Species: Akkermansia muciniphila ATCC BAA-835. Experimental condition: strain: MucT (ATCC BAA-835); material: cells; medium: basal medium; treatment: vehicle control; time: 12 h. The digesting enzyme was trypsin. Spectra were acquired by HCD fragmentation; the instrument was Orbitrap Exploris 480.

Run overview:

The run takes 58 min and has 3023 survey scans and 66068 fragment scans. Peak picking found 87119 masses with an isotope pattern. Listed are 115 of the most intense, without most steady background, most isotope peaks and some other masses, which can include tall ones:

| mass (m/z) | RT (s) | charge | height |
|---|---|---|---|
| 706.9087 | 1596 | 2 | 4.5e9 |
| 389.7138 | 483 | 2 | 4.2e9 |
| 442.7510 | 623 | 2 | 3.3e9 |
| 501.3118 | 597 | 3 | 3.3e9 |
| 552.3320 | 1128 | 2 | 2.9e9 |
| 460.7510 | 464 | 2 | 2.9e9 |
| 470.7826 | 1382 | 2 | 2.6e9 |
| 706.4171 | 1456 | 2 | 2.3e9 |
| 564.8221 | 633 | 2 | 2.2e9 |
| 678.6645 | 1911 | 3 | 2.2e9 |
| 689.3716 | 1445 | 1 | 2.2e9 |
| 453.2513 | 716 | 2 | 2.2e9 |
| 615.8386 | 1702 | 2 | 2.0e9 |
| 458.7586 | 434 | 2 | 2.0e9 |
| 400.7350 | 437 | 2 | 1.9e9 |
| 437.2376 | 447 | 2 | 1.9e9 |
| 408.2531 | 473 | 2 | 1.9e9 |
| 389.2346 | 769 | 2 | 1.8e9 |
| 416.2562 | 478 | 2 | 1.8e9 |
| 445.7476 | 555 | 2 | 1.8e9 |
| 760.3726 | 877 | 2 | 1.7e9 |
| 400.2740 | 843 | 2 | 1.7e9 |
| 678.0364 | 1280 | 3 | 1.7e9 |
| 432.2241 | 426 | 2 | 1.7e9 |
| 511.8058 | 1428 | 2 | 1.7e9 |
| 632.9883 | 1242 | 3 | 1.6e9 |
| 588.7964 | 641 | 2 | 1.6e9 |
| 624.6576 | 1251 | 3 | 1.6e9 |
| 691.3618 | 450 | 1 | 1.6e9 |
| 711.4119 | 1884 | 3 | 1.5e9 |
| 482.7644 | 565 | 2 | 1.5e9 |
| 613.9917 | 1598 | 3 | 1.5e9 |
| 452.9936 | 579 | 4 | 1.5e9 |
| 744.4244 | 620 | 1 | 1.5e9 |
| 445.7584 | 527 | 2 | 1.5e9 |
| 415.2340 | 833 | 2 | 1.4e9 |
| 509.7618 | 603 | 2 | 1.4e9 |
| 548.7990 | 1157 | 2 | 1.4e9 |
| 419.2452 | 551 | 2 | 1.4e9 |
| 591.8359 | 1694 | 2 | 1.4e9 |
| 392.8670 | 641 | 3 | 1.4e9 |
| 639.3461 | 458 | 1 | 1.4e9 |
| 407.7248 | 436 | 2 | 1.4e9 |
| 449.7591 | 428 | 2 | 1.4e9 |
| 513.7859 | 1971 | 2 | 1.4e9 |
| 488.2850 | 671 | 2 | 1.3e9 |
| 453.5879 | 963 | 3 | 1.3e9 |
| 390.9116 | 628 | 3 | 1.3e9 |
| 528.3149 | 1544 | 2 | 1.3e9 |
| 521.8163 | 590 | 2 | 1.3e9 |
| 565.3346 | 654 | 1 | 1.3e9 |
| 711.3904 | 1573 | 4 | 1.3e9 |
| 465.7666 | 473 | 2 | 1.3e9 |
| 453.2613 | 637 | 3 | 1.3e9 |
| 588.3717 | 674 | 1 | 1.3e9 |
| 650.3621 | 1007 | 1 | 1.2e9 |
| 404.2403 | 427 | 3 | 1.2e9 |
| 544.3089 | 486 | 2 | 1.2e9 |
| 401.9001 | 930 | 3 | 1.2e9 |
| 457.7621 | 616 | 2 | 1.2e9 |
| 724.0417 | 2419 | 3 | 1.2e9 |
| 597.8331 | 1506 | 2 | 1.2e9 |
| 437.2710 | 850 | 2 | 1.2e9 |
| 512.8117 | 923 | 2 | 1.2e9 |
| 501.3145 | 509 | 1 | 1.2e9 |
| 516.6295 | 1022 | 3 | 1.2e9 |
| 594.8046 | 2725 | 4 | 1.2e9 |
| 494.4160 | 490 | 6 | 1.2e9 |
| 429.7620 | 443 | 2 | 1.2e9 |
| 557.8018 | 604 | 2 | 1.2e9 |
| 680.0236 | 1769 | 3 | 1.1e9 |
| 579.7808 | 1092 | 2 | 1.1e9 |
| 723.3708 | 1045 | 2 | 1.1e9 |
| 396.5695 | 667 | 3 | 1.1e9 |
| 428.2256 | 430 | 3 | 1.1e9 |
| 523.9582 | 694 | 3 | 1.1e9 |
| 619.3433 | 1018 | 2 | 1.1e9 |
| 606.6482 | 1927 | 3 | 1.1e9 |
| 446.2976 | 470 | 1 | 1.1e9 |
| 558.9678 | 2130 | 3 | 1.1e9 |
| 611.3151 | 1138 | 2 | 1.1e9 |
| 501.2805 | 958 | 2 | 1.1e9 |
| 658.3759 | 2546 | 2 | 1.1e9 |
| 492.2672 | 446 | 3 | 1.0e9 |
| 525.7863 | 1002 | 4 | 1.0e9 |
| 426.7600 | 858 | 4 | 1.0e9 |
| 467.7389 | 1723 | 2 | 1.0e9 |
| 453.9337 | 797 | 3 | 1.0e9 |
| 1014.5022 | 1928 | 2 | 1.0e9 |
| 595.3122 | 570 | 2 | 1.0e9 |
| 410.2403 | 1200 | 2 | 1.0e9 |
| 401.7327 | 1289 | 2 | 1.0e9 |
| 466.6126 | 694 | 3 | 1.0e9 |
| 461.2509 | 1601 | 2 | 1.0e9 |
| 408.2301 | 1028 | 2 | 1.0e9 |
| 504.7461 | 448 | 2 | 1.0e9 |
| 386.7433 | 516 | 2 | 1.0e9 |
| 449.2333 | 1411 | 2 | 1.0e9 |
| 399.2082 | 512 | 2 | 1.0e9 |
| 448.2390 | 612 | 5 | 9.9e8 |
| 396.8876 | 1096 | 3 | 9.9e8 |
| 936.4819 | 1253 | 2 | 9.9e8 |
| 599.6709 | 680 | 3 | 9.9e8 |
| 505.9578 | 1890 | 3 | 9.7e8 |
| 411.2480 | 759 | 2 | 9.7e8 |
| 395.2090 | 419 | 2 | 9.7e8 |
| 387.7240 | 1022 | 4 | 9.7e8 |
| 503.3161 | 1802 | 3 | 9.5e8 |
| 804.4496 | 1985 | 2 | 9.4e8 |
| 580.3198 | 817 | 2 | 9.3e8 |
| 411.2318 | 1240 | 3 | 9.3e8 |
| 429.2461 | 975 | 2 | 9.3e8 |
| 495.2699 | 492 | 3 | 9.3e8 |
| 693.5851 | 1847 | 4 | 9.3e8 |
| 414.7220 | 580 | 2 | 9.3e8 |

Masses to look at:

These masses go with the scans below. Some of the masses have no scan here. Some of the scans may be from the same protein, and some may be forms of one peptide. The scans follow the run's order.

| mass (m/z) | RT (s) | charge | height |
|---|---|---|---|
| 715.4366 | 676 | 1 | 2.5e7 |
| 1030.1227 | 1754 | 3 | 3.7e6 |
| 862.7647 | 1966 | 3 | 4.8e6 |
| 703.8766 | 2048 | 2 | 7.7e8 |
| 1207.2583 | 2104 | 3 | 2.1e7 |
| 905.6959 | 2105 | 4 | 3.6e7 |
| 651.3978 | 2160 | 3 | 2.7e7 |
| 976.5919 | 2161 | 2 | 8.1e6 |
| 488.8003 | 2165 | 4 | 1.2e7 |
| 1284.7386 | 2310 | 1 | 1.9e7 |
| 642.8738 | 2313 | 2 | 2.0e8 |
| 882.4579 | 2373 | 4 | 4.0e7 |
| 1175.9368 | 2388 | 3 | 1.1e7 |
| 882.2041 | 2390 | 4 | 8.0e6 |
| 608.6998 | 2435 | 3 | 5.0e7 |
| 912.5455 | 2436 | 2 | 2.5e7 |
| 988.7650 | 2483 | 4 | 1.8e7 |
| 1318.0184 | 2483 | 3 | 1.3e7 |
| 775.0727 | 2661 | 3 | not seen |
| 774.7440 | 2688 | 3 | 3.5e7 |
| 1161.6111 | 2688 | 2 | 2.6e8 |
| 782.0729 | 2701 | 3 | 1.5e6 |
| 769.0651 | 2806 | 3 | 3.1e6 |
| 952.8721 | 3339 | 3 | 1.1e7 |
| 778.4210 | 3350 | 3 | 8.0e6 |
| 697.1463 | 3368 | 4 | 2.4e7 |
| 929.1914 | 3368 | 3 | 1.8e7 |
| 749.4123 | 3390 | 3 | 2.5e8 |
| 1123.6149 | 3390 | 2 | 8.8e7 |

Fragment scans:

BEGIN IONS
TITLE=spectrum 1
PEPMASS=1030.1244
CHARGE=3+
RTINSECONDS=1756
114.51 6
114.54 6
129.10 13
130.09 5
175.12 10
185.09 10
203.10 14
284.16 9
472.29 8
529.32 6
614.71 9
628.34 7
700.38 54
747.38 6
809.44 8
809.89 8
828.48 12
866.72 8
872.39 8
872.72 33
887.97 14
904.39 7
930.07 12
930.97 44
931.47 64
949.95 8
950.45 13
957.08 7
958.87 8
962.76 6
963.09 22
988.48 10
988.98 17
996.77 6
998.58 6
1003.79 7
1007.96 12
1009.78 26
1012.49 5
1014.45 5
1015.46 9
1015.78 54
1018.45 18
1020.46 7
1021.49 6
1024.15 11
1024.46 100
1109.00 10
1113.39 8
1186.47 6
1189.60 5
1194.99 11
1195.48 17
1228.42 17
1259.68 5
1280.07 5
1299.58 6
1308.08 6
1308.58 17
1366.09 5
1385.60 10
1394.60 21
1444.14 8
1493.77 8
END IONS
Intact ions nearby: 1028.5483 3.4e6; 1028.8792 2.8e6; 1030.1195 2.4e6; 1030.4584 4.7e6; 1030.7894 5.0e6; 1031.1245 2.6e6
Putative IDs:
1. TTVGDGGGEVSDDPFGGGGESSSGLKPMPSIR with a calcium ion in place of two protons (+37.947 Da) (unlocalised), probability 0.40
Fragment matches: b2-H2O = 185.09, b2 = 203.10, b3-H2O = 284.16, y4 = 472.29, y6 = 700.38, y7 = 828.48, y19²⁺ = 930.97, y19²⁺ isotope = 931.47, y30³⁺ = 962.76, y20²⁺ = 988.48, y20²⁺ isotope = 988.98, y9 = 998.58, p-NH3³⁺ = 1024.46, b12 = 1113.39, b26-NH3²⁺ = 1186.47, b26²⁺ = 1194.99, b13 = 1228.42, y12 = 1259.68, y27-NH3²⁺ = 1299.58, y27²⁺ = 1308.08, y27²⁺ isotope = 1308.58, y29-NH3²⁺ = 1385.60

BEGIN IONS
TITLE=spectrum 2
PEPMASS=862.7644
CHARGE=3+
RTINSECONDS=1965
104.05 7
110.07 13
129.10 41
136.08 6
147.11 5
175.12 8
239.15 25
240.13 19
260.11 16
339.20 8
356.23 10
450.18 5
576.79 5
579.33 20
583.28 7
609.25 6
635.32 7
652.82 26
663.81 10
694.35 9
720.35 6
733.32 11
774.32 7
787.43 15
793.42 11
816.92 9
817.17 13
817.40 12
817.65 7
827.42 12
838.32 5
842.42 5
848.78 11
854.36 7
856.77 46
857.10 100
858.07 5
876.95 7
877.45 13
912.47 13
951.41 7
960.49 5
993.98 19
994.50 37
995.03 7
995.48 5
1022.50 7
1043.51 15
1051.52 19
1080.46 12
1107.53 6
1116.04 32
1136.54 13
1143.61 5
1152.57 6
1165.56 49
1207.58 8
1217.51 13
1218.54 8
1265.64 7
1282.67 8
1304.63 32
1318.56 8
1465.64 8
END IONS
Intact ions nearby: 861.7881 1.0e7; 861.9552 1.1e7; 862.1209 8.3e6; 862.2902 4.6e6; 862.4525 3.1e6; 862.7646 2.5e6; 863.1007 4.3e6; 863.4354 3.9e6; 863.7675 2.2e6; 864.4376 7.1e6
Putative IDs: unassigned

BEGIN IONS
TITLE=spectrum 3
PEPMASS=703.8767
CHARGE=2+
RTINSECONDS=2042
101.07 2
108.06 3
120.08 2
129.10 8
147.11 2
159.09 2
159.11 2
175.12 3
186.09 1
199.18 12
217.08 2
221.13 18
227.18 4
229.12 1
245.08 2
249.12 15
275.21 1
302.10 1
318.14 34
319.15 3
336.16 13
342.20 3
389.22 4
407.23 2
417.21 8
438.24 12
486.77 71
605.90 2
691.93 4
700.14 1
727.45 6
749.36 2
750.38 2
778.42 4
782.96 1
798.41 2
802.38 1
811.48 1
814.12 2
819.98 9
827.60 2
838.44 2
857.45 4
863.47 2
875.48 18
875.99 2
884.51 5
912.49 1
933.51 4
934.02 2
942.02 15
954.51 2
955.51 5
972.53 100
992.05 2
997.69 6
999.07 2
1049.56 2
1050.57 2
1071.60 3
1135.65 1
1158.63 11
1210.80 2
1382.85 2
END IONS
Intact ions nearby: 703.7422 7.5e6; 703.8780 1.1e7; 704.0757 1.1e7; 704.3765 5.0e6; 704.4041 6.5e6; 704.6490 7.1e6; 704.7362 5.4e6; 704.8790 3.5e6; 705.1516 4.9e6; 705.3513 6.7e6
Putative IDs:
1. TFSVPPGFQSALR, probability 0.98
Fragment matches: imm(Q) = 101.07, imm(F) = 120.08, y1 = 175.12, a2 = 221.13, b2 = 249.12, b3-H2O = 318.14, b3 = 336.16, b4-H2O = 417.21, y8²⁺ = 438.24, y9²⁺ = 486.77, y7 = 778.42, y8 = 875.48, y9-H2O = 954.51, y9-NH3 = 955.51, y9 = 972.53, y10 = 1071.60, y11 = 1158.63
Probably mixed in: LLDEGQAGDNVGLLLRGLKK/3 at m/z 703.74, with y1 = 147.11, b2 = 227.18, y2 = 275.21, b3 = 342.20, y9 = 997.69, y11 = 1210.80, y13 = 1382.85

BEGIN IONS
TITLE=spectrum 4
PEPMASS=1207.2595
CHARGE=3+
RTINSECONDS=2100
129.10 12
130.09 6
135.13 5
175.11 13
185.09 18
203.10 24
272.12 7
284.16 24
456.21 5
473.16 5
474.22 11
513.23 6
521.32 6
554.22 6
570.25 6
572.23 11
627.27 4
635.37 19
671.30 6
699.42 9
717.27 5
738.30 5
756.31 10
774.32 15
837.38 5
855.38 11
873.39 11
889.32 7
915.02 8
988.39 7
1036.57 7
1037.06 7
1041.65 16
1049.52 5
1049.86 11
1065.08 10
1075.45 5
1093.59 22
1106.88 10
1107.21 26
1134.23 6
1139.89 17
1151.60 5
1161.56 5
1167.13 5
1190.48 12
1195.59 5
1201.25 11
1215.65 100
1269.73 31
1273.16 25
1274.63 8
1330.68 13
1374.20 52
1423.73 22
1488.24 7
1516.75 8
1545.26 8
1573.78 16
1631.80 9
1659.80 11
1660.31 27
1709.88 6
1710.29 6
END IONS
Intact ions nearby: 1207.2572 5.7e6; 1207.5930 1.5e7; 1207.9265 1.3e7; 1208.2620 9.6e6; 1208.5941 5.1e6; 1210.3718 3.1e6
Putative IDs:
1. TTVGDGGGEVSDDPFGGGGESSSGLKPMPSIRSLLQK, probability 0.99
Fragment matches: y1-H2O = 129.10, y1-NH3 = 130.09, a2 = 175.11, b2-H2O = 185.09, b2 = 203.10, internal-VGD = 272.12, b3-H2O = 284.16, b5-H2O = 456.21, b5 = 474.22, b6-H2O = 513.23, y9²⁺ = 521.32, b7-H2O = 570.25, b8-H2O = 627.27, y11²⁺ = 635.37, y12²⁺ = 699.42, b9-H2O = 756.31, b9 = 774.32, b10-H2O = 855.38, b10 = 873.39, y17²⁺ = 915.02, y20²⁺ = 1036.57, y9 = 1041.65, y21²⁺ = 1065.08, b12 = 1075.45, y22²⁺ = 1093.59, y34³⁺ = 1106.88, y34³⁺ isotope = 1107.21, y35³⁺ = 1139.89, y23²⁺ = 1167.13, b13 = 1190.48, p-H2O³⁺ = 1201.25, y24²⁺ = 1215.65, y11 = 1269.73, y25²⁺ = 1273.16, y26²⁺ = 1330.68, y27²⁺ = 1374.20, y28²⁺ = 1423.73, y29²⁺ = 1488.24, y30²⁺ = 1516.75, y31²⁺ = 1545.26, y32²⁺ = 1573.78, y34²⁺ = 1659.80, y34²⁺ isotope = 1660.31

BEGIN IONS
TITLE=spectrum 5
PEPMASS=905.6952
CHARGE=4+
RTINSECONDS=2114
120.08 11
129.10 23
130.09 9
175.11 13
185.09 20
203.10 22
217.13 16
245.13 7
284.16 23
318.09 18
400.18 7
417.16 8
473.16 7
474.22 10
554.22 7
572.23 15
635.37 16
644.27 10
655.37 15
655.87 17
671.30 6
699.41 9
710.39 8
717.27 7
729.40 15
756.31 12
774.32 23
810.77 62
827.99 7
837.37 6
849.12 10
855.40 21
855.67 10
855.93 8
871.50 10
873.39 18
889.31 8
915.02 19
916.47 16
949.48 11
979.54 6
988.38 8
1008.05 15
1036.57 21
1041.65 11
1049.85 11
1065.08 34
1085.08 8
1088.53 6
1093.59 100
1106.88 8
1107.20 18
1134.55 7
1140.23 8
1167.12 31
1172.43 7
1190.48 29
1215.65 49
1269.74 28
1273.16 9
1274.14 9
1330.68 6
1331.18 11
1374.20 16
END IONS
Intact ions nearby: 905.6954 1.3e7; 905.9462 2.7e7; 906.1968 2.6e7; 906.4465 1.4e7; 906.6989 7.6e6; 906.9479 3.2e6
The same neutral mass as scan 4, at another charge and at about the same time. Shared peaks include scan 4's y21²⁺, y22²⁺, y23²⁺, y24²⁺, y25²⁺, y26²⁺, y27²⁺ and y34³⁺.
Putative IDs:
1. TTVGDGGGEVSDDPFGGGGESSSGLKPMPSIRSLLQK, probability 0.99
Fragment matches: imm(F) = 120.08, y1-H2O = 129.10, y1-NH3 = 130.09, a2 = 175.11, b2-H2O = 185.09, b2 = 203.10, internal-PF-CO = 217.13, internal-PF = 245.13, b3-H2O = 284.16, internal-SDD = 318.09, internal-VSDD = 417.16, b5 = 474.22, y11²⁺ = 635.37, y12²⁺ = 699.41, y21³⁺ = 710.39, y22³⁺ = 729.40, b9-H2O = 756.31, b9 = 774.32, y24³⁺ = 810.77, y15²⁺ = 827.99, y25³⁺ = 849.12, y16²⁺ = 871.50, b10 = 873.39, y17²⁺ = 915.02, y27³⁺ = 916.47, y28³⁺ = 949.48, y18²⁺ = 979.54, y19²⁺ = 1008.05, y20²⁺ = 1036.57, y9 = 1041.65, y21²⁺ = 1065.08, y22-NH3²⁺ = 1085.08, y22²⁺ = 1093.59, y34³⁺ = 1106.88, y34³⁺ isotope = 1107.20, y23²⁺ = 1167.12, b13 = 1190.48, y24²⁺ = 1215.65, y11 = 1269.74, y25²⁺ = 1273.16, y26²⁺ = 1330.68, y26²⁺ isotope = 1331.18, y27²⁺ = 1374.20

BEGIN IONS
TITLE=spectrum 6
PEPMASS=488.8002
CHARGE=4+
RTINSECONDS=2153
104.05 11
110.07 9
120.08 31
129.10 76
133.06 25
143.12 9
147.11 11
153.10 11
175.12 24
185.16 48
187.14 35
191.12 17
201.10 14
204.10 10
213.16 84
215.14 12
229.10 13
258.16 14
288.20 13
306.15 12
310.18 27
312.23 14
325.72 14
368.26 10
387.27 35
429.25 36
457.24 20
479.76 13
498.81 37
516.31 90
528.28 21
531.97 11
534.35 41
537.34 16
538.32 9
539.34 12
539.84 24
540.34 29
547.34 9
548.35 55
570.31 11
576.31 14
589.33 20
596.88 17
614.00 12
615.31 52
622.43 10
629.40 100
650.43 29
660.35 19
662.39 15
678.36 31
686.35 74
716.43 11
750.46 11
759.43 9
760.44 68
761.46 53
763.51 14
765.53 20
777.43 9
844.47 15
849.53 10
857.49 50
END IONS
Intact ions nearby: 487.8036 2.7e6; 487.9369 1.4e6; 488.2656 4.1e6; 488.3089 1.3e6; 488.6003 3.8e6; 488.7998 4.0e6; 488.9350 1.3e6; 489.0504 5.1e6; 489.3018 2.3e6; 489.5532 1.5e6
Putative IDs:
1. KIGQLKLTNVPMLEVLR, probability 0.99
Fragment matches: imm(M) = 104.05, y1 = 175.12, internal-VL-CO = 185.16, internal-LT-CO = 187.14, internal-PM-CO = 201.10, internal-VL = 213.16, internal-LT = 215.14, internal-PM = 229.10, y2 = 288.20, b6-H2O²⁺ = 325.72, y3 = 387.27, y7²⁺ = 429.25, b9²⁺ = 498.81, y4 = 516.31, b10-NH3²⁺ = 539.84, b10²⁺ = 548.35, b11²⁺ = 596.88, y5 = 629.40, b12²⁺ = 662.39, y6 = 760.44, y7 = 857.49
Probably mixed in: AFKIMSVASAFYK/3 at m/z 488.27, with y1 = 147.11, y2 = 310.18, y3 = 457.24, y4 = 528.28, b6 = 678.36, y6 = 686.35, b7 = 777.43

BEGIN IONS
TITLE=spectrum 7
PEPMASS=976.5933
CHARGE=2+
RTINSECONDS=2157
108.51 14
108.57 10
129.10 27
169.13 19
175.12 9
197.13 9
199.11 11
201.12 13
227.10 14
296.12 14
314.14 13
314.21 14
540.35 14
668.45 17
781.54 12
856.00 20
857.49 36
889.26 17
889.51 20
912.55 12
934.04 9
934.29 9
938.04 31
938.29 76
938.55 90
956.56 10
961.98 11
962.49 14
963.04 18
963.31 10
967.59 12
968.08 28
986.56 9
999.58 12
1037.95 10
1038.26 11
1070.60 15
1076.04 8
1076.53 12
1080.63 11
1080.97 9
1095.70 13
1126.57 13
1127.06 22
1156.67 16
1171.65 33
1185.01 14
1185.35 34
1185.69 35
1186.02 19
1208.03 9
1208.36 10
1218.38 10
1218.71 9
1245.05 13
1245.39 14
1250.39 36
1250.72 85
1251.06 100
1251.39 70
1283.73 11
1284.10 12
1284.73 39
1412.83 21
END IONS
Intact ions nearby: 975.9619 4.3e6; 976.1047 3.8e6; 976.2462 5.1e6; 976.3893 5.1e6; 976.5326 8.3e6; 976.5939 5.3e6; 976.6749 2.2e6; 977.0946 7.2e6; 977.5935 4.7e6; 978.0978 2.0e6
Putative IDs:
1. KIGQLKLTNVPMLEVLR, probability 0.99
Fragment matches: y1 = 175.12, b5 = 540.35, b6 = 668.45, b7 = 781.54, y15²⁺ = 856.00, y7 = 857.49, y16²⁺ = 912.55, y8-H2O = 938.55, y8 = 956.56, p-H2O²⁺ = 967.59, p-NH3²⁺ = 968.08, y9 = 1070.60, b10 = 1095.70, y10 = 1171.65, y11 = 1284.73, y12 = 1412.83

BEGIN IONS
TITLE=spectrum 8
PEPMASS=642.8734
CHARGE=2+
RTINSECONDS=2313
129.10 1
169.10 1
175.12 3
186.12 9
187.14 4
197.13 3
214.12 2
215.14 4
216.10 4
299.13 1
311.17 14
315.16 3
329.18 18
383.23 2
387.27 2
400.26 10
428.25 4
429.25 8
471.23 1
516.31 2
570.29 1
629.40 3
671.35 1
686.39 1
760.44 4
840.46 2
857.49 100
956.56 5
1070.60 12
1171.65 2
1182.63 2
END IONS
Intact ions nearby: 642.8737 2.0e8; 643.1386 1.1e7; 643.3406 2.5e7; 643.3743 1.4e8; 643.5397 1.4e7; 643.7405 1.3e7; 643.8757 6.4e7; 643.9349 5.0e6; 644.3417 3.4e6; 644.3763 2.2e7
Compared with scan 6, this peptide measures about 667.44 Da lighter. The peaks in common include that scan's y1, y3, y4, y5, y6, y7 and y7²⁺.
Putative IDs:
1. LTNVPMLEVLR, probability 0.99
Fragment matches: y1 = 175.12, internal-NV-CO = 186.12, a2 = 187.14, b2-H2O = 197.13, internal-NV = 214.12, b2 = 215.14, internal-TN = 216.10, b3-H2O = 311.17, internal-TNV = 315.16, b3 = 329.18, y3 = 387.27, a4 = 400.26, b4 = 428.25, y7²⁺ = 429.25, internal-PMLE = 471.23, y4 = 516.31, internal-PMLEV = 570.29, y5 = 629.40, y6 = 760.44, y7-NH3 = 840.46, y7 = 857.49, y8 = 956.56, y9 = 1070.60, y10 = 1171.65

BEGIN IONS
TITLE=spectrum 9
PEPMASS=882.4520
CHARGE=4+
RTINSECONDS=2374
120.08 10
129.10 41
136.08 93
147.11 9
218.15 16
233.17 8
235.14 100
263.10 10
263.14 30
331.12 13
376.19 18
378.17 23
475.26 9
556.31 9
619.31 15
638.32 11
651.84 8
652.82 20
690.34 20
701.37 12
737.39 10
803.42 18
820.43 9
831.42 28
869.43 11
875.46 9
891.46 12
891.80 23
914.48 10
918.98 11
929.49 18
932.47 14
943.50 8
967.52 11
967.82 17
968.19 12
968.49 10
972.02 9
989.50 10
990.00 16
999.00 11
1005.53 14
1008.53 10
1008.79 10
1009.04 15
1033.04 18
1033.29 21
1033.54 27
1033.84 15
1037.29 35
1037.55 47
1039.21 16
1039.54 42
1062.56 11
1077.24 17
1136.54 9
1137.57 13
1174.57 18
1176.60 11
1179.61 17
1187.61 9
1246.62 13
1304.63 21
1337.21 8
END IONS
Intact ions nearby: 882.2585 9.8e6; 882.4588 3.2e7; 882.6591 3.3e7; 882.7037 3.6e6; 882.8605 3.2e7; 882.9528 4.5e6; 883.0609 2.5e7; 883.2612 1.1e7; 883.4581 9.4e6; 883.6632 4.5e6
Putative IDs: not identified

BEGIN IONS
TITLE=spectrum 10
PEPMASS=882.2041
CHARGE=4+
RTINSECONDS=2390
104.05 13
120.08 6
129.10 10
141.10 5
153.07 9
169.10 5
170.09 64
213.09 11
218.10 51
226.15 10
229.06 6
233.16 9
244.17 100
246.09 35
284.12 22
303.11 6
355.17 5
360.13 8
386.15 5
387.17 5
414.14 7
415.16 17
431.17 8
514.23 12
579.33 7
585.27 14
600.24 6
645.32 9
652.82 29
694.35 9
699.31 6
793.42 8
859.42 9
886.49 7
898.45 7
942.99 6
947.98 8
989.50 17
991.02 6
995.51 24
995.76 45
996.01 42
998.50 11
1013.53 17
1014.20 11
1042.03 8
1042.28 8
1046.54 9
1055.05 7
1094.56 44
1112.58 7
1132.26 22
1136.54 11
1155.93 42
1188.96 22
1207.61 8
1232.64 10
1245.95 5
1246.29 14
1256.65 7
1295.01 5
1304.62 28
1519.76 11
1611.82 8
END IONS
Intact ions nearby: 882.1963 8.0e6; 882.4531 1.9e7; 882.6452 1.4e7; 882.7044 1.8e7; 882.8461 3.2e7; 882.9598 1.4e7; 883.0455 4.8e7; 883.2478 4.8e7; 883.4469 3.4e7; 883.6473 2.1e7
Putative IDs:
1. FICSNAGLRQKVEDYAVTILPAGGNDVDLYQR, probability 0.90
Fragment matches: imm(F) = 120.08, a2 = 233.16, y4 = 579.33, y12²⁺ = 652.82, y5 = 694.35, y6 = 793.42, b16²⁺ = 898.45, b17²⁺ = 947.98, b18-H2O²⁺ = 989.50, b18²⁺ = 998.50, b19-NH3²⁺ = 1046.54, b19²⁺ = 1055.05, y10 = 1136.54, y12 = 1304.62

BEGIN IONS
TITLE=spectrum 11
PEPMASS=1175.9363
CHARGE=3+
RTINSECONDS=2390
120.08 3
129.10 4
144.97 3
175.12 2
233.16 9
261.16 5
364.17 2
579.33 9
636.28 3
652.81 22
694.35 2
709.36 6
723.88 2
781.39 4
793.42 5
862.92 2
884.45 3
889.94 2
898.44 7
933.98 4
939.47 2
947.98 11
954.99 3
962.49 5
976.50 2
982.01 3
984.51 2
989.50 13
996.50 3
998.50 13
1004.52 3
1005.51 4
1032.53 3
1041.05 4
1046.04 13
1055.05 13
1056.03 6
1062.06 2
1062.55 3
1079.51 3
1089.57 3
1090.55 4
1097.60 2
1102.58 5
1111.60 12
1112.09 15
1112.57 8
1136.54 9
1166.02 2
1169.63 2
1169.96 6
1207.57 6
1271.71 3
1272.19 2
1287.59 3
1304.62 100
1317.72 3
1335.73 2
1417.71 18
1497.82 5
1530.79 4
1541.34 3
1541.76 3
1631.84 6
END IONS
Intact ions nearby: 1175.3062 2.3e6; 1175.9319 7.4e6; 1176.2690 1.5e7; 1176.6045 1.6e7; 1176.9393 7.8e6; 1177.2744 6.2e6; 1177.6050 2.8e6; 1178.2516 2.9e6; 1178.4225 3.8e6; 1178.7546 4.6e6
Same neutral mass as scan 10, at another charge and at about the same time. Shared peaks include scan 10's b18²⁺, b19²⁺, y4, y5, y6, y10, y12 and y12²⁺.
Putative IDs:
1. FICSNAGLRQKVEDYAVTILPAGGNDVDLYQR, probability 0.99
Fragment matches: imm(F) = 120.08, y1 = 175.12, a2 = 233.16, b2 = 261.16, b3 = 364.17, y4 = 579.33, b6 = 636.28, y12²⁺ = 652.81, y5 = 694.35, y13²⁺ = 709.36, b13²⁺ = 723.88, b14²⁺ = 781.39, y6 = 793.42, b15²⁺ = 862.92, b16-NH3²⁺ = 889.94, b16²⁺ = 898.44, b17-NH3²⁺ = 939.47, b17²⁺ = 947.98, b9 = 962.49, b18-H2O²⁺ = 989.50, b18²⁺ = 998.50, b19-H2O²⁺ = 1046.04, b19²⁺ = 1055.05, a10 = 1062.55, y9 = 1079.51, b10 = 1090.55, b20-H2O²⁺ = 1102.58, y10 = 1136.54, y11 = 1207.57, y12-NH3 = 1287.59, y12 = 1304.62, b12 = 1317.72, y13 = 1417.71, y14 = 1530.79, y15 = 1631.84

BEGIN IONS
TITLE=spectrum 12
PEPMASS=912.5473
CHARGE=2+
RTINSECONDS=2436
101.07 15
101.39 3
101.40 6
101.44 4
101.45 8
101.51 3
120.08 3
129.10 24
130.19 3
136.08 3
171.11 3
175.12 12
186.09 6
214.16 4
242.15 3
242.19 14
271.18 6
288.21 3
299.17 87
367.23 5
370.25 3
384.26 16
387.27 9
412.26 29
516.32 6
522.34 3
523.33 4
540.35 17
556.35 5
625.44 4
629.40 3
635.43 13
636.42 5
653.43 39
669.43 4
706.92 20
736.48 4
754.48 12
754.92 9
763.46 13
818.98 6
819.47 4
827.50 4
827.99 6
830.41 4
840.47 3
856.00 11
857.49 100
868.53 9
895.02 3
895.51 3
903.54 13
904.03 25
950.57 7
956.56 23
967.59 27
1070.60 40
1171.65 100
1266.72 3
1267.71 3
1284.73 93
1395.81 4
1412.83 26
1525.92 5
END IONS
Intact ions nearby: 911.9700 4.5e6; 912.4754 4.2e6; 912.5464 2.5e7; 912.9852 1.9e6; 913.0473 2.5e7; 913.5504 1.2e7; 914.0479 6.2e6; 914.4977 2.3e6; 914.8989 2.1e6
Compared with scan 6, this peptide measures about 128.09 Da lighter. Shared peaks include that scan's y1, y2, y3, y4, y5 and y7.
Putative IDs:
1. IGQLKLTNVPMLEVLR, probability 0.99
Fragment matches: imm(Q) = 101.07, b2 = 171.11, y1 = 175.12, internal-GQ = 186.09, internal-QL-CO = 214.16, internal-QL = 242.15, internal-LK = 242.19, a3 = 271.18, y2 = 288.21, b3 = 299.17, y3-NH3 = 370.25, a4 = 384.26, y3 = 387.27, b4 = 412.26, y4 = 516.32, b5-H2O = 522.34, b5-NH3 = 523.33, b5 = 540.35, a6 = 625.44, y5 = 629.40, b6-H2O = 635.43, b6 = 653.43, y12²⁺ = 706.92, b7-H2O = 736.48, b7 = 754.48, y13²⁺ = 763.46, y14-NH3²⁺ = 818.98, y14²⁺ = 827.50, y7-NH3 = 840.47, y15²⁺ = 856.00, y7 = 857.49, b8 = 868.53, p-H2O²⁺ = 903.54, p-NH3²⁺ = 904.03, b9-NH3 = 950.57, y8 = 956.56, b9 = 967.59, y9 = 1070.60, y10 = 1171.65, y11-H2O = 1266.72, y11-NH3 = 1267.71, y11 = 1284.73, y12-NH3 = 1395.81, y12 = 1412.83, y13 = 1525.92

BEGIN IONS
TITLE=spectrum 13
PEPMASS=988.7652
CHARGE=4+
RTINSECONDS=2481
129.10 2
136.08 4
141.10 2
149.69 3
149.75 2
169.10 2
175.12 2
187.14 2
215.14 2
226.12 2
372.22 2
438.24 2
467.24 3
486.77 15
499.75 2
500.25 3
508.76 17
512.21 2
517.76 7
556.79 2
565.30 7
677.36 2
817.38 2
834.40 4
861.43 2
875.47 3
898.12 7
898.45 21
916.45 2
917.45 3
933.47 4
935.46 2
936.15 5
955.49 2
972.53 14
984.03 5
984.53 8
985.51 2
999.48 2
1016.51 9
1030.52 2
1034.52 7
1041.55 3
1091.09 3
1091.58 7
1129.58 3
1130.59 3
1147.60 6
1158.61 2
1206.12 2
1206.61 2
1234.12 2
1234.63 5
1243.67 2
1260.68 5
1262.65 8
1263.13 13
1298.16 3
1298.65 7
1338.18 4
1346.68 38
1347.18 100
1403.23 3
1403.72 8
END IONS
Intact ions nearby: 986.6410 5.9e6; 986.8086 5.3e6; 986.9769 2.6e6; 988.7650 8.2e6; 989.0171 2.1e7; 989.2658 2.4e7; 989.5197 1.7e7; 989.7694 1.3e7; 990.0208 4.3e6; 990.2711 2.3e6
Compared with scan 3, this peptide measures about 2545.29 Da heavier. Recurring here: scan 3's y1, y8, y8²⁺, y9, y9²⁺ and y11.
Putative IDs:
1. QKVEDYAVTILPAGGNDVDLYQRTFSVPPGFQSALR, probability 0.90
Fragment matches: imm(Y) = 136.08, internal-PA-CO = 141.10, internal-PA = 169.10, y1 = 175.12, internal-TI-CO = 187.14, internal-TI = 215.14, internal-PAG = 226.12, y8²⁺ = 438.24, b8²⁺ = 467.24, y9²⁺ = 486.77, b9-H2O²⁺ = 508.76, internal-PAGGND = 512.21, b9²⁺ = 517.76, b10-H2O²⁺ = 565.30, b7-NH3 = 817.38, b7 = 834.40, y8 = 875.47, y25³⁺ = 898.12, y25³⁺ isotope = 898.45, b8-NH3 = 916.45, b8 = 933.47, y9-NH3 = 955.49, y9 = 972.53, y17²⁺ = 984.03, y17²⁺ isotope = 984.53, b9-H2O = 1016.51, b9 = 1034.52, y18²⁺ = 1041.55, y19²⁺ = 1091.09, b10-H2O = 1129.58, b10-NH3 = 1130.59, b10 = 1147.60, y11 = 1158.61, y22²⁺ = 1234.12, y22²⁺ isotope = 1234.63, b11-NH3 = 1243.67, b11 = 1260.68, y23²⁺ = 1262.65, y24²⁺ = 1298.16, y24²⁺ isotope = 1298.65, y25-NH3²⁺ = 1338.18, y25²⁺ = 1346.68, y25²⁺ isotope = 1347.18, y26²⁺ = 1403.23, y26²⁺ isotope = 1403.72

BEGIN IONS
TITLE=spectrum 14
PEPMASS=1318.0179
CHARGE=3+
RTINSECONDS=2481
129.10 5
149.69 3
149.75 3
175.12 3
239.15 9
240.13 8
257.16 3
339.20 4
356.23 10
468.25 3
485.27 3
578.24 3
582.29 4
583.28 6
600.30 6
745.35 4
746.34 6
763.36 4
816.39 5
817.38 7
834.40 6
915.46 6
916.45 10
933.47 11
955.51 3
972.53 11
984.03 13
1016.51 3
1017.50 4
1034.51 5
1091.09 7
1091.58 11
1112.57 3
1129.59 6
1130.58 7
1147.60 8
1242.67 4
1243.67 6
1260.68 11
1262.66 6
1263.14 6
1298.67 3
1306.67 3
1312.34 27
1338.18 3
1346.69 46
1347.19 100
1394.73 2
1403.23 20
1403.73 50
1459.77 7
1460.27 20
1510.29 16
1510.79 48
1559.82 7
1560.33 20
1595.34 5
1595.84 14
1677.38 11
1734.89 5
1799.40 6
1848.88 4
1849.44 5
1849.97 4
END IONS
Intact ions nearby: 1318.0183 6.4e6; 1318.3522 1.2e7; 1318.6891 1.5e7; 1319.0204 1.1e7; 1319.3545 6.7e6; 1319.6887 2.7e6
The same neutral mass as scan 13, at another charge and at about the same time. Recurring here: scan 13's b10, b11, y1, y9, y17²⁺, y19²⁺, y25²⁺ and y26²⁺.
Putative IDs:
1. QKVEDYAVTILPAGGNDVDLYQRTFSVPPGFQSALR, probability 0.90
Fragment matches: y1 = 175.12, b2-H2O = 239.15, b2-NH3 = 240.13, b2 = 257.16, b3-NH3 = 339.20, b3 = 356.23, b4-NH3 = 468.25, b4 = 485.27, b5-H2O = 582.29, b5-NH3 = 583.28, b5 = 600.30, b6-H2O = 745.35, b6-NH3 = 746.34, b6 = 763.36, b7-H2O = 816.39, b7-NH3 = 817.38, b7 = 834.40, b8-H2O = 915.46, b8-NH3 = 916.45, b8 = 933.47, y9-NH3 = 955.51, y9 = 972.53, y17²⁺ = 984.03, b9-H2O = 1016.51, b9-H2O isotope = 1017.50, b9 = 1034.51, y19²⁺ = 1091.09, b10-H2O = 1129.59, b10-H2O isotope = 1130.58, b10 = 1147.60, b11-H2O = 1242.67, b11-NH3 = 1243.67, b11 = 1260.68, p-NH3³⁺ = 1312.34, y25²⁺ = 1346.69, y25²⁺ isotope = 1347.19, y26²⁺ = 1403.23, y26²⁺ isotope = 1403.73, y27²⁺ = 1459.77, y27²⁺ isotope = 1460.27, y28²⁺ = 1510.29, y28²⁺ isotope = 1510.79, y29²⁺ = 1559.82, y29²⁺ isotope = 1560.33, y30²⁺ = 1595.34, y30²⁺ isotope = 1595.84

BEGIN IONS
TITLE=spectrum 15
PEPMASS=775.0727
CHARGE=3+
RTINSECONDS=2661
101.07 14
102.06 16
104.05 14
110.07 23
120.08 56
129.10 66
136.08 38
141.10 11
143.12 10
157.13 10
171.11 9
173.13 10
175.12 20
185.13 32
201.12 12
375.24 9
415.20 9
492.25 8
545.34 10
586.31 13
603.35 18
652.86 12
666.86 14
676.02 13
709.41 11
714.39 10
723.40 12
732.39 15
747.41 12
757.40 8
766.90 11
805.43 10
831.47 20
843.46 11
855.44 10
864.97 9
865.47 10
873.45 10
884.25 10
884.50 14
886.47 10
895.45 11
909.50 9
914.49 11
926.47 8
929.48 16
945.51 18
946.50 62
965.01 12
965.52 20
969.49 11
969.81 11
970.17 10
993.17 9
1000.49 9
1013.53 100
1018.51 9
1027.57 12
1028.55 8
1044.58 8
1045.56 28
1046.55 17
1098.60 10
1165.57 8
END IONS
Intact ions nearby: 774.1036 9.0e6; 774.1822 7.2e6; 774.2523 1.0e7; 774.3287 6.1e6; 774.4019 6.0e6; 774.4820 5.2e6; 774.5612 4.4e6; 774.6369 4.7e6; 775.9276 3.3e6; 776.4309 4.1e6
Putative IDs:
1. SGISFPEGATAFLVN[Deamidated]GNSSLVVR, probability 0.85
Fragment matches: imm(E) = 102.06, imm(F) = 120.08, y1 = 175.12, b5 = 492.25, y8 = 831.47, y9-NH3 = 929.48, y9 = 946.50, y10-H2O = 1027.57, y10-NH3 = 1028.55, y10 = 1045.56, b12 = 1165.57

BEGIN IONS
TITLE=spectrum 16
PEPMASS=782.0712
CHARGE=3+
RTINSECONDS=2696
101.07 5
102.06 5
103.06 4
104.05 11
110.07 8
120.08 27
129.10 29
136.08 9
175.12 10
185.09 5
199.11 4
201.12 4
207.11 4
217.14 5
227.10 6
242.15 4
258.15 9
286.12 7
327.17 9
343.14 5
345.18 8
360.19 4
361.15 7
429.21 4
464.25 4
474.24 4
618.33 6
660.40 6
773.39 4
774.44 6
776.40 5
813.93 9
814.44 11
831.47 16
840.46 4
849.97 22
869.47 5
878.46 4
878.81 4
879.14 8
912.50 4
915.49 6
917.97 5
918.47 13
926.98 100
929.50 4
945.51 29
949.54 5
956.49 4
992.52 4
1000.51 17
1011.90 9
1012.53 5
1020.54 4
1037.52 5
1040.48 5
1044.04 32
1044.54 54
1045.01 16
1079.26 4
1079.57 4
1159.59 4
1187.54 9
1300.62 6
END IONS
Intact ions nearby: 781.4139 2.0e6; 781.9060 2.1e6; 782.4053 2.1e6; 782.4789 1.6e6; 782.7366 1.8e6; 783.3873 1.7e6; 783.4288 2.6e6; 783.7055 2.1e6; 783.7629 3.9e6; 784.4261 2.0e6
Putative IDs:
1. SGISFPEGATAFLVNGNSSLVVR + a sodium ion in place of a proton (+21.982 Da) (site open), probability 0.90
Fragment matches: imm(F) = 120.08, y1 = 175.12, internal-IS = 201.12, b3 = 258.15, b4-H2O = 327.17, b4 = 345.18, y9-H2O²⁺ = 464.25, b5-H2O = 474.24, y6 = 660.40, y7 = 774.44, p-NH3³⁺ = 776.40, y8-NH3 = 814.44, y8 = 831.47, y17²⁺ = 878.46, y18-H2O²⁺ = 917.97, y18-NH3²⁺ = 918.47, y18²⁺ = 926.98, y9 = 945.51, y19²⁺ = 1000.51, b11 = 1040.48, y20²⁺ = 1044.04, y20²⁺ isotope = 1044.54, b12 = 1187.54, b13 = 1300.62

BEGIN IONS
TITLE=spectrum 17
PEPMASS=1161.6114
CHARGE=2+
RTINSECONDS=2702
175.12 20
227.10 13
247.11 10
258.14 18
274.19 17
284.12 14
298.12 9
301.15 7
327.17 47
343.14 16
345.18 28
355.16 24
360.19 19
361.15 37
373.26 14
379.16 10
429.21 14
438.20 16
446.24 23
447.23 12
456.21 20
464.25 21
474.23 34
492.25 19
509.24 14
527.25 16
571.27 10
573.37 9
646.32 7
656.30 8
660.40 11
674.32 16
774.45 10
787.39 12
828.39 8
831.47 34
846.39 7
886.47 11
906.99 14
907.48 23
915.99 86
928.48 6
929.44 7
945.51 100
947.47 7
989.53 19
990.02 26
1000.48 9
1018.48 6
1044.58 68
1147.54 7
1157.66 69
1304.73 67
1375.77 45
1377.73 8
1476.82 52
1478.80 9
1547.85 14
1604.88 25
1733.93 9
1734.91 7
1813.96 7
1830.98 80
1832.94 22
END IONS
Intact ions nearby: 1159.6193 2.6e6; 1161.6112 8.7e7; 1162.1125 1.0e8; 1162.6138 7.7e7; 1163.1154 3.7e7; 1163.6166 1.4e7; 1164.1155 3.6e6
Relative to scan 15, this peptide measures about 0.99 Da lighter. Shared peaks include scan 15's b5, y1 and y8. Moved by the same mass: that scan's y9 to 945.51, y10 to 1044.58.
Putative IDs:
1. SGISFPEGATAFLVNGNSSLVVR, probability 0.99
Fragment matches: y1 = 175.12, internal-PE = 227.10, b3 = 258.14, y2 = 274.19, internal-PEG = 284.12, internal-GATA = 301.15, b4-H2O = 327.17, b4 = 345.18, internal-PEGA = 355.16, y3 = 373.26, internal-PEGAT = 456.21, a5 = 464.25, b5-H2O = 474.23, b5 = 492.25, internal-PEGATA = 527.25, y5 = 573.37, y6 = 660.40, y7 = 774.45, b9-H2O = 828.39, y8 = 831.47, y18-H2O²⁺ = 906.99, y18-NH3²⁺ = 907.48, y18²⁺ = 915.99, y9-NH3 = 928.48, b10-H2O = 929.44, y9 = 945.51, y19²⁺ = 989.53, y19²⁺ isotope = 990.02, b11-H2O = 1000.48, b11 = 1018.48, y10 = 1044.58, b12-H2O = 1147.54, y11 = 1157.66, y12 = 1304.73, y13 = 1375.77, y14 = 1476.82, y15 = 1547.85, y16 = 1604.88, y17 = 1733.93, y18 = 1830.98

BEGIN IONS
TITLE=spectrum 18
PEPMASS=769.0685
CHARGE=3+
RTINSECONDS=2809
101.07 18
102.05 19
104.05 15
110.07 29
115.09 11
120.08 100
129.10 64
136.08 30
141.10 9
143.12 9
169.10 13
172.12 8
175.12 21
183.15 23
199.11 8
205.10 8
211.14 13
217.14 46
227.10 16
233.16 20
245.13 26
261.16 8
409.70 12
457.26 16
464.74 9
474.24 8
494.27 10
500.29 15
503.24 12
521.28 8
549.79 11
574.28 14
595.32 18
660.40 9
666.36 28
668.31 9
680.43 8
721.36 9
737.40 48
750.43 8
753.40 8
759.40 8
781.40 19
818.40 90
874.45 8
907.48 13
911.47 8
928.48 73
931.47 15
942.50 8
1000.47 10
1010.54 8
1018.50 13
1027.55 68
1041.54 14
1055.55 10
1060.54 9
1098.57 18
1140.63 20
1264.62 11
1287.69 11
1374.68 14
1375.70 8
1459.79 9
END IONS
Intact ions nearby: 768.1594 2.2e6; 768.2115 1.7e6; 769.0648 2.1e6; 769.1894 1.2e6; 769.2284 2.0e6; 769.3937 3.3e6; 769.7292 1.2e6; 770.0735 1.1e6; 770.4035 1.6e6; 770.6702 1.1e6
Putative IDs:
1. SGISFPEGATAFLVNGN[Ammonia-loss]SSLVVR, probability 0.20
2. SGISFPEGATAFLVN[Ammonia-loss]GNSSLVVR, probability 0.20
The site of the modification is ambiguous.
Fragment matches (best match): imm(E) = 102.05, imm(F) = 120.08, y1 = 175.12, b5-H2O = 474.24, y6 = 660.40, y18²⁺ = 907.48, y9-NH3 = 911.47, y9 = 928.48, b11-H2O = 1000.47, y10-NH3 = 1010.54, b11 = 1018.50, y10 = 1027.55, y11 = 1140.63, y12 = 1287.69, y14 = 1459.79

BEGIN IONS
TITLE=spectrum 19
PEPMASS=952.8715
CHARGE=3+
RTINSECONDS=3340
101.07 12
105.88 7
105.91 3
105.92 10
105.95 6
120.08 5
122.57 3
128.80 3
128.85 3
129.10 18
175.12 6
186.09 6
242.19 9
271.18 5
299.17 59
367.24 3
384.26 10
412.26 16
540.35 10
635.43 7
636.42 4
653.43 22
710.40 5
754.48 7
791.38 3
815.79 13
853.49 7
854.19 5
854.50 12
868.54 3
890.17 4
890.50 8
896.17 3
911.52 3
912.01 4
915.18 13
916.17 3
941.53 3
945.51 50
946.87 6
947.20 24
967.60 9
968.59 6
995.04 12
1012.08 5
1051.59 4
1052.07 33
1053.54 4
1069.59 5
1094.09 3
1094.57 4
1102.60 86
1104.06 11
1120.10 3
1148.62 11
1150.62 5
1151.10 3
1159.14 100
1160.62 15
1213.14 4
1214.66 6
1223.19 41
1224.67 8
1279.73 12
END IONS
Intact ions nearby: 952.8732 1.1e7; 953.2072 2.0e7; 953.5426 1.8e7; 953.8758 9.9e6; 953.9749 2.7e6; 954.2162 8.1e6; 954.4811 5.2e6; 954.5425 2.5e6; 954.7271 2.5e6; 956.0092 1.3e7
Putative IDs:
1. IGQLKLTNVPMLEVLRFIC[Propionamide]SNAGLR, probability 0.35
Fragment matches: imm(Q) = 101.07, imm(F) = 120.08, y1 = 175.12, internal-GQ = 186.09, internal-LK = 242.19, a3 = 271.18, b3 = 299.17, a4 = 384.26, b4 = 412.26, b5 = 540.35, b6-H2O = 635.43, b6 = 653.43, y12²⁺ = 710.40, b7 = 754.48, y7 = 791.38, b8 = 868.54, y23³⁺ = 896.17, y24³⁺ = 915.18, y16²⁺ = 945.51, p-H2O³⁺ = 946.87, p-NH3³⁺ = 947.20, b9 = 967.60, y17²⁺ = 995.04, y18²⁺ = 1052.07, y19-NH3²⁺ = 1094.09, y19²⁺ = 1102.60, y20-NH3²⁺ = 1150.62, y20²⁺ = 1159.14, y21-NH3²⁺ = 1214.66, y21²⁺ = 1223.19, y22²⁺ = 1279.73

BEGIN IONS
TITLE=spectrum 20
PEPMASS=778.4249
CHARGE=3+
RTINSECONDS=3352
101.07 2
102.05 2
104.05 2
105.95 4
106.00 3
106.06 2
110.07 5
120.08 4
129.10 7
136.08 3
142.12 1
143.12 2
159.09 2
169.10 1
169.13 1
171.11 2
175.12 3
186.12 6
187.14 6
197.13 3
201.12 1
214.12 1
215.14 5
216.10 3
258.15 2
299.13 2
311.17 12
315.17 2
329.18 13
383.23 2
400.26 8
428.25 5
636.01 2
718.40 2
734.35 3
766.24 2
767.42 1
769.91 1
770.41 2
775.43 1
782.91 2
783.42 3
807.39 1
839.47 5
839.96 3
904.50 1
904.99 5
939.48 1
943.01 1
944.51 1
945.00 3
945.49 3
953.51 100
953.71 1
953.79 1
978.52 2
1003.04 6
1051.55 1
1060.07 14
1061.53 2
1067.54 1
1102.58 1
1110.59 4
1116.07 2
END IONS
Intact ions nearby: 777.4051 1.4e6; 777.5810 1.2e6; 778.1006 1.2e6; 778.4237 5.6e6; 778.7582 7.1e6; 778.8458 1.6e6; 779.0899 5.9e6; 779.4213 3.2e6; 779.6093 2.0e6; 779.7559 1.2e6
Putative IDs:
1. LTNVPM[Oxidation]LEVLRFIC[Propionamide]SNAGLR, probability 0.35
Fragment matches: imm(E) = 102.05, imm(M) = 104.05, imm(F) = 120.08, internal-GL-CO = 143.12, internal-GL = 171.11, y1 = 175.12, internal-NV-CO = 186.12, a2 = 187.14, b2-H2O = 197.13, internal-NV = 214.12, b2 = 215.14, internal-TN = 216.10, b3-H2O = 311.17, internal-TNV = 315.17, b3 = 329.18, a4 = 400.26, b4 = 428.25, b7-H2O = 767.42, y16-H2O²⁺ = 944.51, y16-NH3²⁺ = 945.00, y16²⁺ = 953.51, y17²⁺ = 1003.04, y9 = 1051.55, y18²⁺ = 1060.07, y19²⁺ = 1110.59

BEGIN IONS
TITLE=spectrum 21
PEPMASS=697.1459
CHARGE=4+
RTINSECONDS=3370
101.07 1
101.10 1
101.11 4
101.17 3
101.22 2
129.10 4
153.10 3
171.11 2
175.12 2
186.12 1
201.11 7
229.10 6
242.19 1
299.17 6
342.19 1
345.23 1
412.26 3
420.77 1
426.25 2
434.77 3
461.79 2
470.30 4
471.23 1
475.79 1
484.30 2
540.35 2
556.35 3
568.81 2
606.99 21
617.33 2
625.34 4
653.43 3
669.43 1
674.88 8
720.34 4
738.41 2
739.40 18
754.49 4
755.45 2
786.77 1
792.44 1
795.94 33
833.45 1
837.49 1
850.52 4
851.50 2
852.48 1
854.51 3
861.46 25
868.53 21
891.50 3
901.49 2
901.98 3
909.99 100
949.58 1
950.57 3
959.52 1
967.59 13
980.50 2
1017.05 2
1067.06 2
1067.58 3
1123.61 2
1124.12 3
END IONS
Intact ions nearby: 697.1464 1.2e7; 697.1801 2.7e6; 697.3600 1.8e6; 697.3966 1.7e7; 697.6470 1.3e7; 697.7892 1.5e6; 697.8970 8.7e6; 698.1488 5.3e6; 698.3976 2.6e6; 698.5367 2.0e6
Relative to scan 12, the neutral mass is about 961.47 Da heavier. Recurring here: scan 12's b3, b4, b5, b6, b7, b8, b9 and y1.
Putative IDs:
1. IGQLKLTNVPMLEVLRFICSNAGLR, probability 0.99
Fragment matches: imm(Q) = 101.07, b2-H2O = 153.10, b2 = 171.11, y1 = 175.12, internal-PM-CO = 201.11, internal-PM = 229.10, internal-LK = 242.19, b3 = 299.17, y3 = 345.23, b4 = 412.26, b8-NH3²⁺ = 426.25, b8²⁺ = 434.77, internal-PMLE = 471.23, b9-NH3²⁺ = 475.79, b9²⁺ = 484.30, b5 = 540.35, y10²⁺ = 568.81, y16³⁺ = 606.99, y6 = 617.33, y11²⁺ = 625.34, b6 = 653.43, y12²⁺ = 674.88, y7 = 720.34, y13²⁺ = 739.40, b7 = 754.49, y14²⁺ = 795.94, b8-H2O = 850.52, b8-NH3 = 851.50, y15²⁺ = 861.46, b8 = 868.53, y24³⁺ = 891.50, y16-NH3²⁺ = 901.49, y16-NH3²⁺ isotope = 901.98, y16²⁺ = 909.99, b9-H2O = 949.58, b9-NH3 = 950.57, y17²⁺ = 959.52, b9 = 967.59, y9 = 980.50, y19²⁺ = 1067.06, y20²⁺ = 1123.61, y20²⁺ isotope = 1124.12

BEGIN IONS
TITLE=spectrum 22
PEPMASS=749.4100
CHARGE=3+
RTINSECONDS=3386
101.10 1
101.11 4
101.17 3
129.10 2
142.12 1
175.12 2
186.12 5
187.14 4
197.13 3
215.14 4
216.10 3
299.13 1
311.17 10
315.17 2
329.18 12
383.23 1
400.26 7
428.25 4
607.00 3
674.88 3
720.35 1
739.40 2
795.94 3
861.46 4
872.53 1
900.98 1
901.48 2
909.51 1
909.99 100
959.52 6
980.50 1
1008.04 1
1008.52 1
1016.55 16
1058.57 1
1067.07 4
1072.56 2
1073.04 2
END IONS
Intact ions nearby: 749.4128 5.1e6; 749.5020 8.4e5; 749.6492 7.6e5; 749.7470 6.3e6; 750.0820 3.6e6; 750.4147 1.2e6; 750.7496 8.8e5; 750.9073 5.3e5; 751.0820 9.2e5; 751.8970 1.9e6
Against scan 21, this peptide measures about 539.35 Da lighter. Shared peaks include that scan's y9, y12²⁺, y13²⁺, y14²⁺, y15²⁺, y16²⁺, y17²⁺ and y19²⁺. Moved by the same mass: scan 21's b7 to 215.14 (b2 here), b8 to 329.18 (b3 here), b9 to 428.25 (b4 here).
Putative IDs:
1. LTNVPMLEVLRFICSNAGLR, probability 0.99
Fragment matches: y1 = 175.12, a2 = 187.14, b2-H2O = 197.13, b2 = 215.14, internal-TN = 216.10, b3-H2O = 311.17, internal-TNV = 315.17, b3 = 329.18, a4 = 400.26, b4 = 428.25, y12²⁺ = 674.88, y7 = 720.35, y13²⁺ = 739.40, y14²⁺ = 795.94, y15²⁺ = 861.46, y16-H2O²⁺ = 900.98, y16-NH3²⁺ = 901.48, y16²⁺ = 909.99, y17²⁺ = 959.52, y9 = 980.50, y18-NH3²⁺ = 1008.04, y18²⁺ = 1016.55, y19-NH3²⁺ = 1058.57, y19²⁺ = 1067.07

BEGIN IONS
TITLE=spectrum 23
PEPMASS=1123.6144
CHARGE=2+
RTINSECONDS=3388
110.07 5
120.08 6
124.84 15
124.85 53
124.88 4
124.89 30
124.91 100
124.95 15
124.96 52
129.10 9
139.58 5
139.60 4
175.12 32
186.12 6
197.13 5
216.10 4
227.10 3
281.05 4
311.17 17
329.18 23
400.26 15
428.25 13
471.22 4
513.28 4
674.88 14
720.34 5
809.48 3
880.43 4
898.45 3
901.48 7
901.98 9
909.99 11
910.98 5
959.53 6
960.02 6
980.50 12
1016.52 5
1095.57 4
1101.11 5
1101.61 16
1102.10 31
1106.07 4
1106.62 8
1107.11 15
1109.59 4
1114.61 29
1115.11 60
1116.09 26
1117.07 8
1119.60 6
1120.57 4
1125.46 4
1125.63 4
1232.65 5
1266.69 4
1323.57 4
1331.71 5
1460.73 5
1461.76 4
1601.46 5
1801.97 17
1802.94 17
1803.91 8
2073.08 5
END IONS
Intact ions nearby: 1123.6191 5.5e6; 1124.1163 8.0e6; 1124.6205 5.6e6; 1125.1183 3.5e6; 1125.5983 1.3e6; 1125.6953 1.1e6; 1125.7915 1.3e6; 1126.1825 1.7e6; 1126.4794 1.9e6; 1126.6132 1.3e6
Same neutral mass as scan 22, in a different charge state and at about the same time. Shared peaks include scan 22's b3, b4, y1, y7, y9, y12²⁺, y16²⁺ and y17²⁺.
Putative IDs:
1. LTNVPMLEVLRFICSNAGLR, probability 0.90
Fragment matches: imm(F) = 120.08, y1 = 175.12, b2-H2O = 197.13, b3-H2O = 311.17, b3 = 329.18, a4 = 400.26, b4 = 428.25, internal-PMLE = 471.22, y5-NH3 = 513.28, y12²⁺ = 674.88, y7 = 720.34, y16-NH3²⁺ = 901.48, y16-NH3²⁺ isotope = 901.98, y16²⁺ = 909.99, y17²⁺ = 959.53, y9 = 980.50, p-H2O²⁺ = 1114.61, p-NH3²⁺ = 1115.11, y11-NH3 = 1232.65, y12-NH3 = 1331.71, y16-NH3 = 1801.97

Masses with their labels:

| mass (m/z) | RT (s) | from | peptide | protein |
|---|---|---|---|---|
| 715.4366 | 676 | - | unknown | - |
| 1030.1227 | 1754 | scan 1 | TTVGDGGGEVSDDPFGGGGESSSGLKPMPSIR, carrying a calcium ion in place of two protons (+37.947 Da) at an undetermined site (only a guess) | Type II and III secretion system protein (B2UR39), if the peptide is right |
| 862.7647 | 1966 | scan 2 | unknown | - |
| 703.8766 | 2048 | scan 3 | TFSVPPGFQSALR | Type II and III secretion system protein (B2UR39) |
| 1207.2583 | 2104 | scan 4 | TTVGDGGGEVSDDPFGGGGESSSGLKPMPSIRSLLQK | Type II and III secretion system protein (B2UR39) |
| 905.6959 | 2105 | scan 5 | TTVGDGGGEVSDDPFGGGGESSSGLKPMPSIRSLLQK | Type II and III secretion system protein (B2UR39) |
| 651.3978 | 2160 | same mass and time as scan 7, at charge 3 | KIGQLKLTNVPMLEVLR | Type II and III secretion system protein (B2UR39) |
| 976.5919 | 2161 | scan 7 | KIGQLKLTNVPMLEVLR | Type II and III secretion system protein (B2UR39) |
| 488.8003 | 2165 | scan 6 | KIGQLKLTNVPMLEVLR | Type II and III secretion system protein (B2UR39) |
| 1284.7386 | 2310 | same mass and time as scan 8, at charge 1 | LTNVPMLEVLR | Type II and III secretion system protein (B2UR39) |
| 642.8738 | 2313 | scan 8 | LTNVPMLEVLR | Type II and III secretion system protein (B2UR39) |
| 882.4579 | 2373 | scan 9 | unknown | - |
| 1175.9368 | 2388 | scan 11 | FICSNAGLRQKVEDYAVTILPAGGNDVDLYQR | Type II and III secretion system protein (B2UR39) |
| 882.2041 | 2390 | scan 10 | FICSNAGLRQKVEDYAVTILPAGGNDVDLYQR | Type II and III secretion system protein (B2UR39) |
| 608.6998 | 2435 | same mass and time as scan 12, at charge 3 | IGQLKLTNVPMLEVLR | Type II and III secretion system protein (B2UR39) |
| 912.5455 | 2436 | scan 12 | IGQLKLTNVPMLEVLR | Type II and III secretion system protein (B2UR39) |
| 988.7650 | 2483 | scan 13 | QKVEDYAVTILPAGGNDVDLYQRTFSVPPGFQSALR | Type II and III secretion system protein (B2UR39) |
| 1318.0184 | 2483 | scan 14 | QKVEDYAVTILPAGGNDVDLYQRTFSVPPGFQSALR | Type II and III secretion system protein (B2UR39) |
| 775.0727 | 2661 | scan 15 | SGISFPEGATAFLVN[Deamidated]GNSSLVVR | Type II and III secretion system protein (B2UR39) |
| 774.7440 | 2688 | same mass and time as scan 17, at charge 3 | SGISFPEGATAFLVNGNSSLVVR | Type II and III secretion system protein (B2UR39) |
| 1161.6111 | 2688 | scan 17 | SGISFPEGATAFLVNGNSSLVVR | Type II and III secretion system protein (B2UR39) |
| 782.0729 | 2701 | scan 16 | SGISFPEGATAFLVNGNSSLVVR with a sodium ion in place of a proton (+21.982 Da) (unlocalised) | Type II and III secretion system protein (B2UR39) |
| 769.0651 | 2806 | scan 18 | SGISFPEGATAFLVNGN[Ammonia-loss]SSLVVR (only a guess) | Type II and III secretion system protein (B2UR39), if the peptide is right |
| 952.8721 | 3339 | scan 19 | IGQLKLTNVPMLEVLRFIC[Propionamide]SNAGLR (only a guess) | Type II and III secretion system protein (B2UR39), if the peptide is right |
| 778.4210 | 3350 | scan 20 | LTNVPM[Oxidation]LEVLRFIC[Propionamide]SNAGLR (only a guess) | Type II and III secretion system protein (B2UR39), if the peptide is right |
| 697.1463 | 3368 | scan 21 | IGQLKLTNVPMLEVLRFICSNAGLR | Type II and III secretion system protein (B2UR39) |
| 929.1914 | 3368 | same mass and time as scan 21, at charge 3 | IGQLKLTNVPMLEVLRFICSNAGLR | Type II and III secretion system protein (B2UR39) |
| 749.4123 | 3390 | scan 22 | LTNVPMLEVLRFICSNAGLR | Type II and III secretion system protein (B2UR39) |
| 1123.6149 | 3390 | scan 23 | LTNVPMLEVLRFICSNAGLR | Type II and III secretion system protein (B2UR39) |

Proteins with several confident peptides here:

- Scans 3, 4, 5, 6, 7, 8, 10, 11, 12, 13, 14, 15, 16, 17, 21, 22 and 23: 10 peptides of Type II and III secretion system protein (Amuc_1098, B2UR39). These scans cover residues 376-497 of its 907 residues. Scans 1, 18, 19 and 20 may belong here too.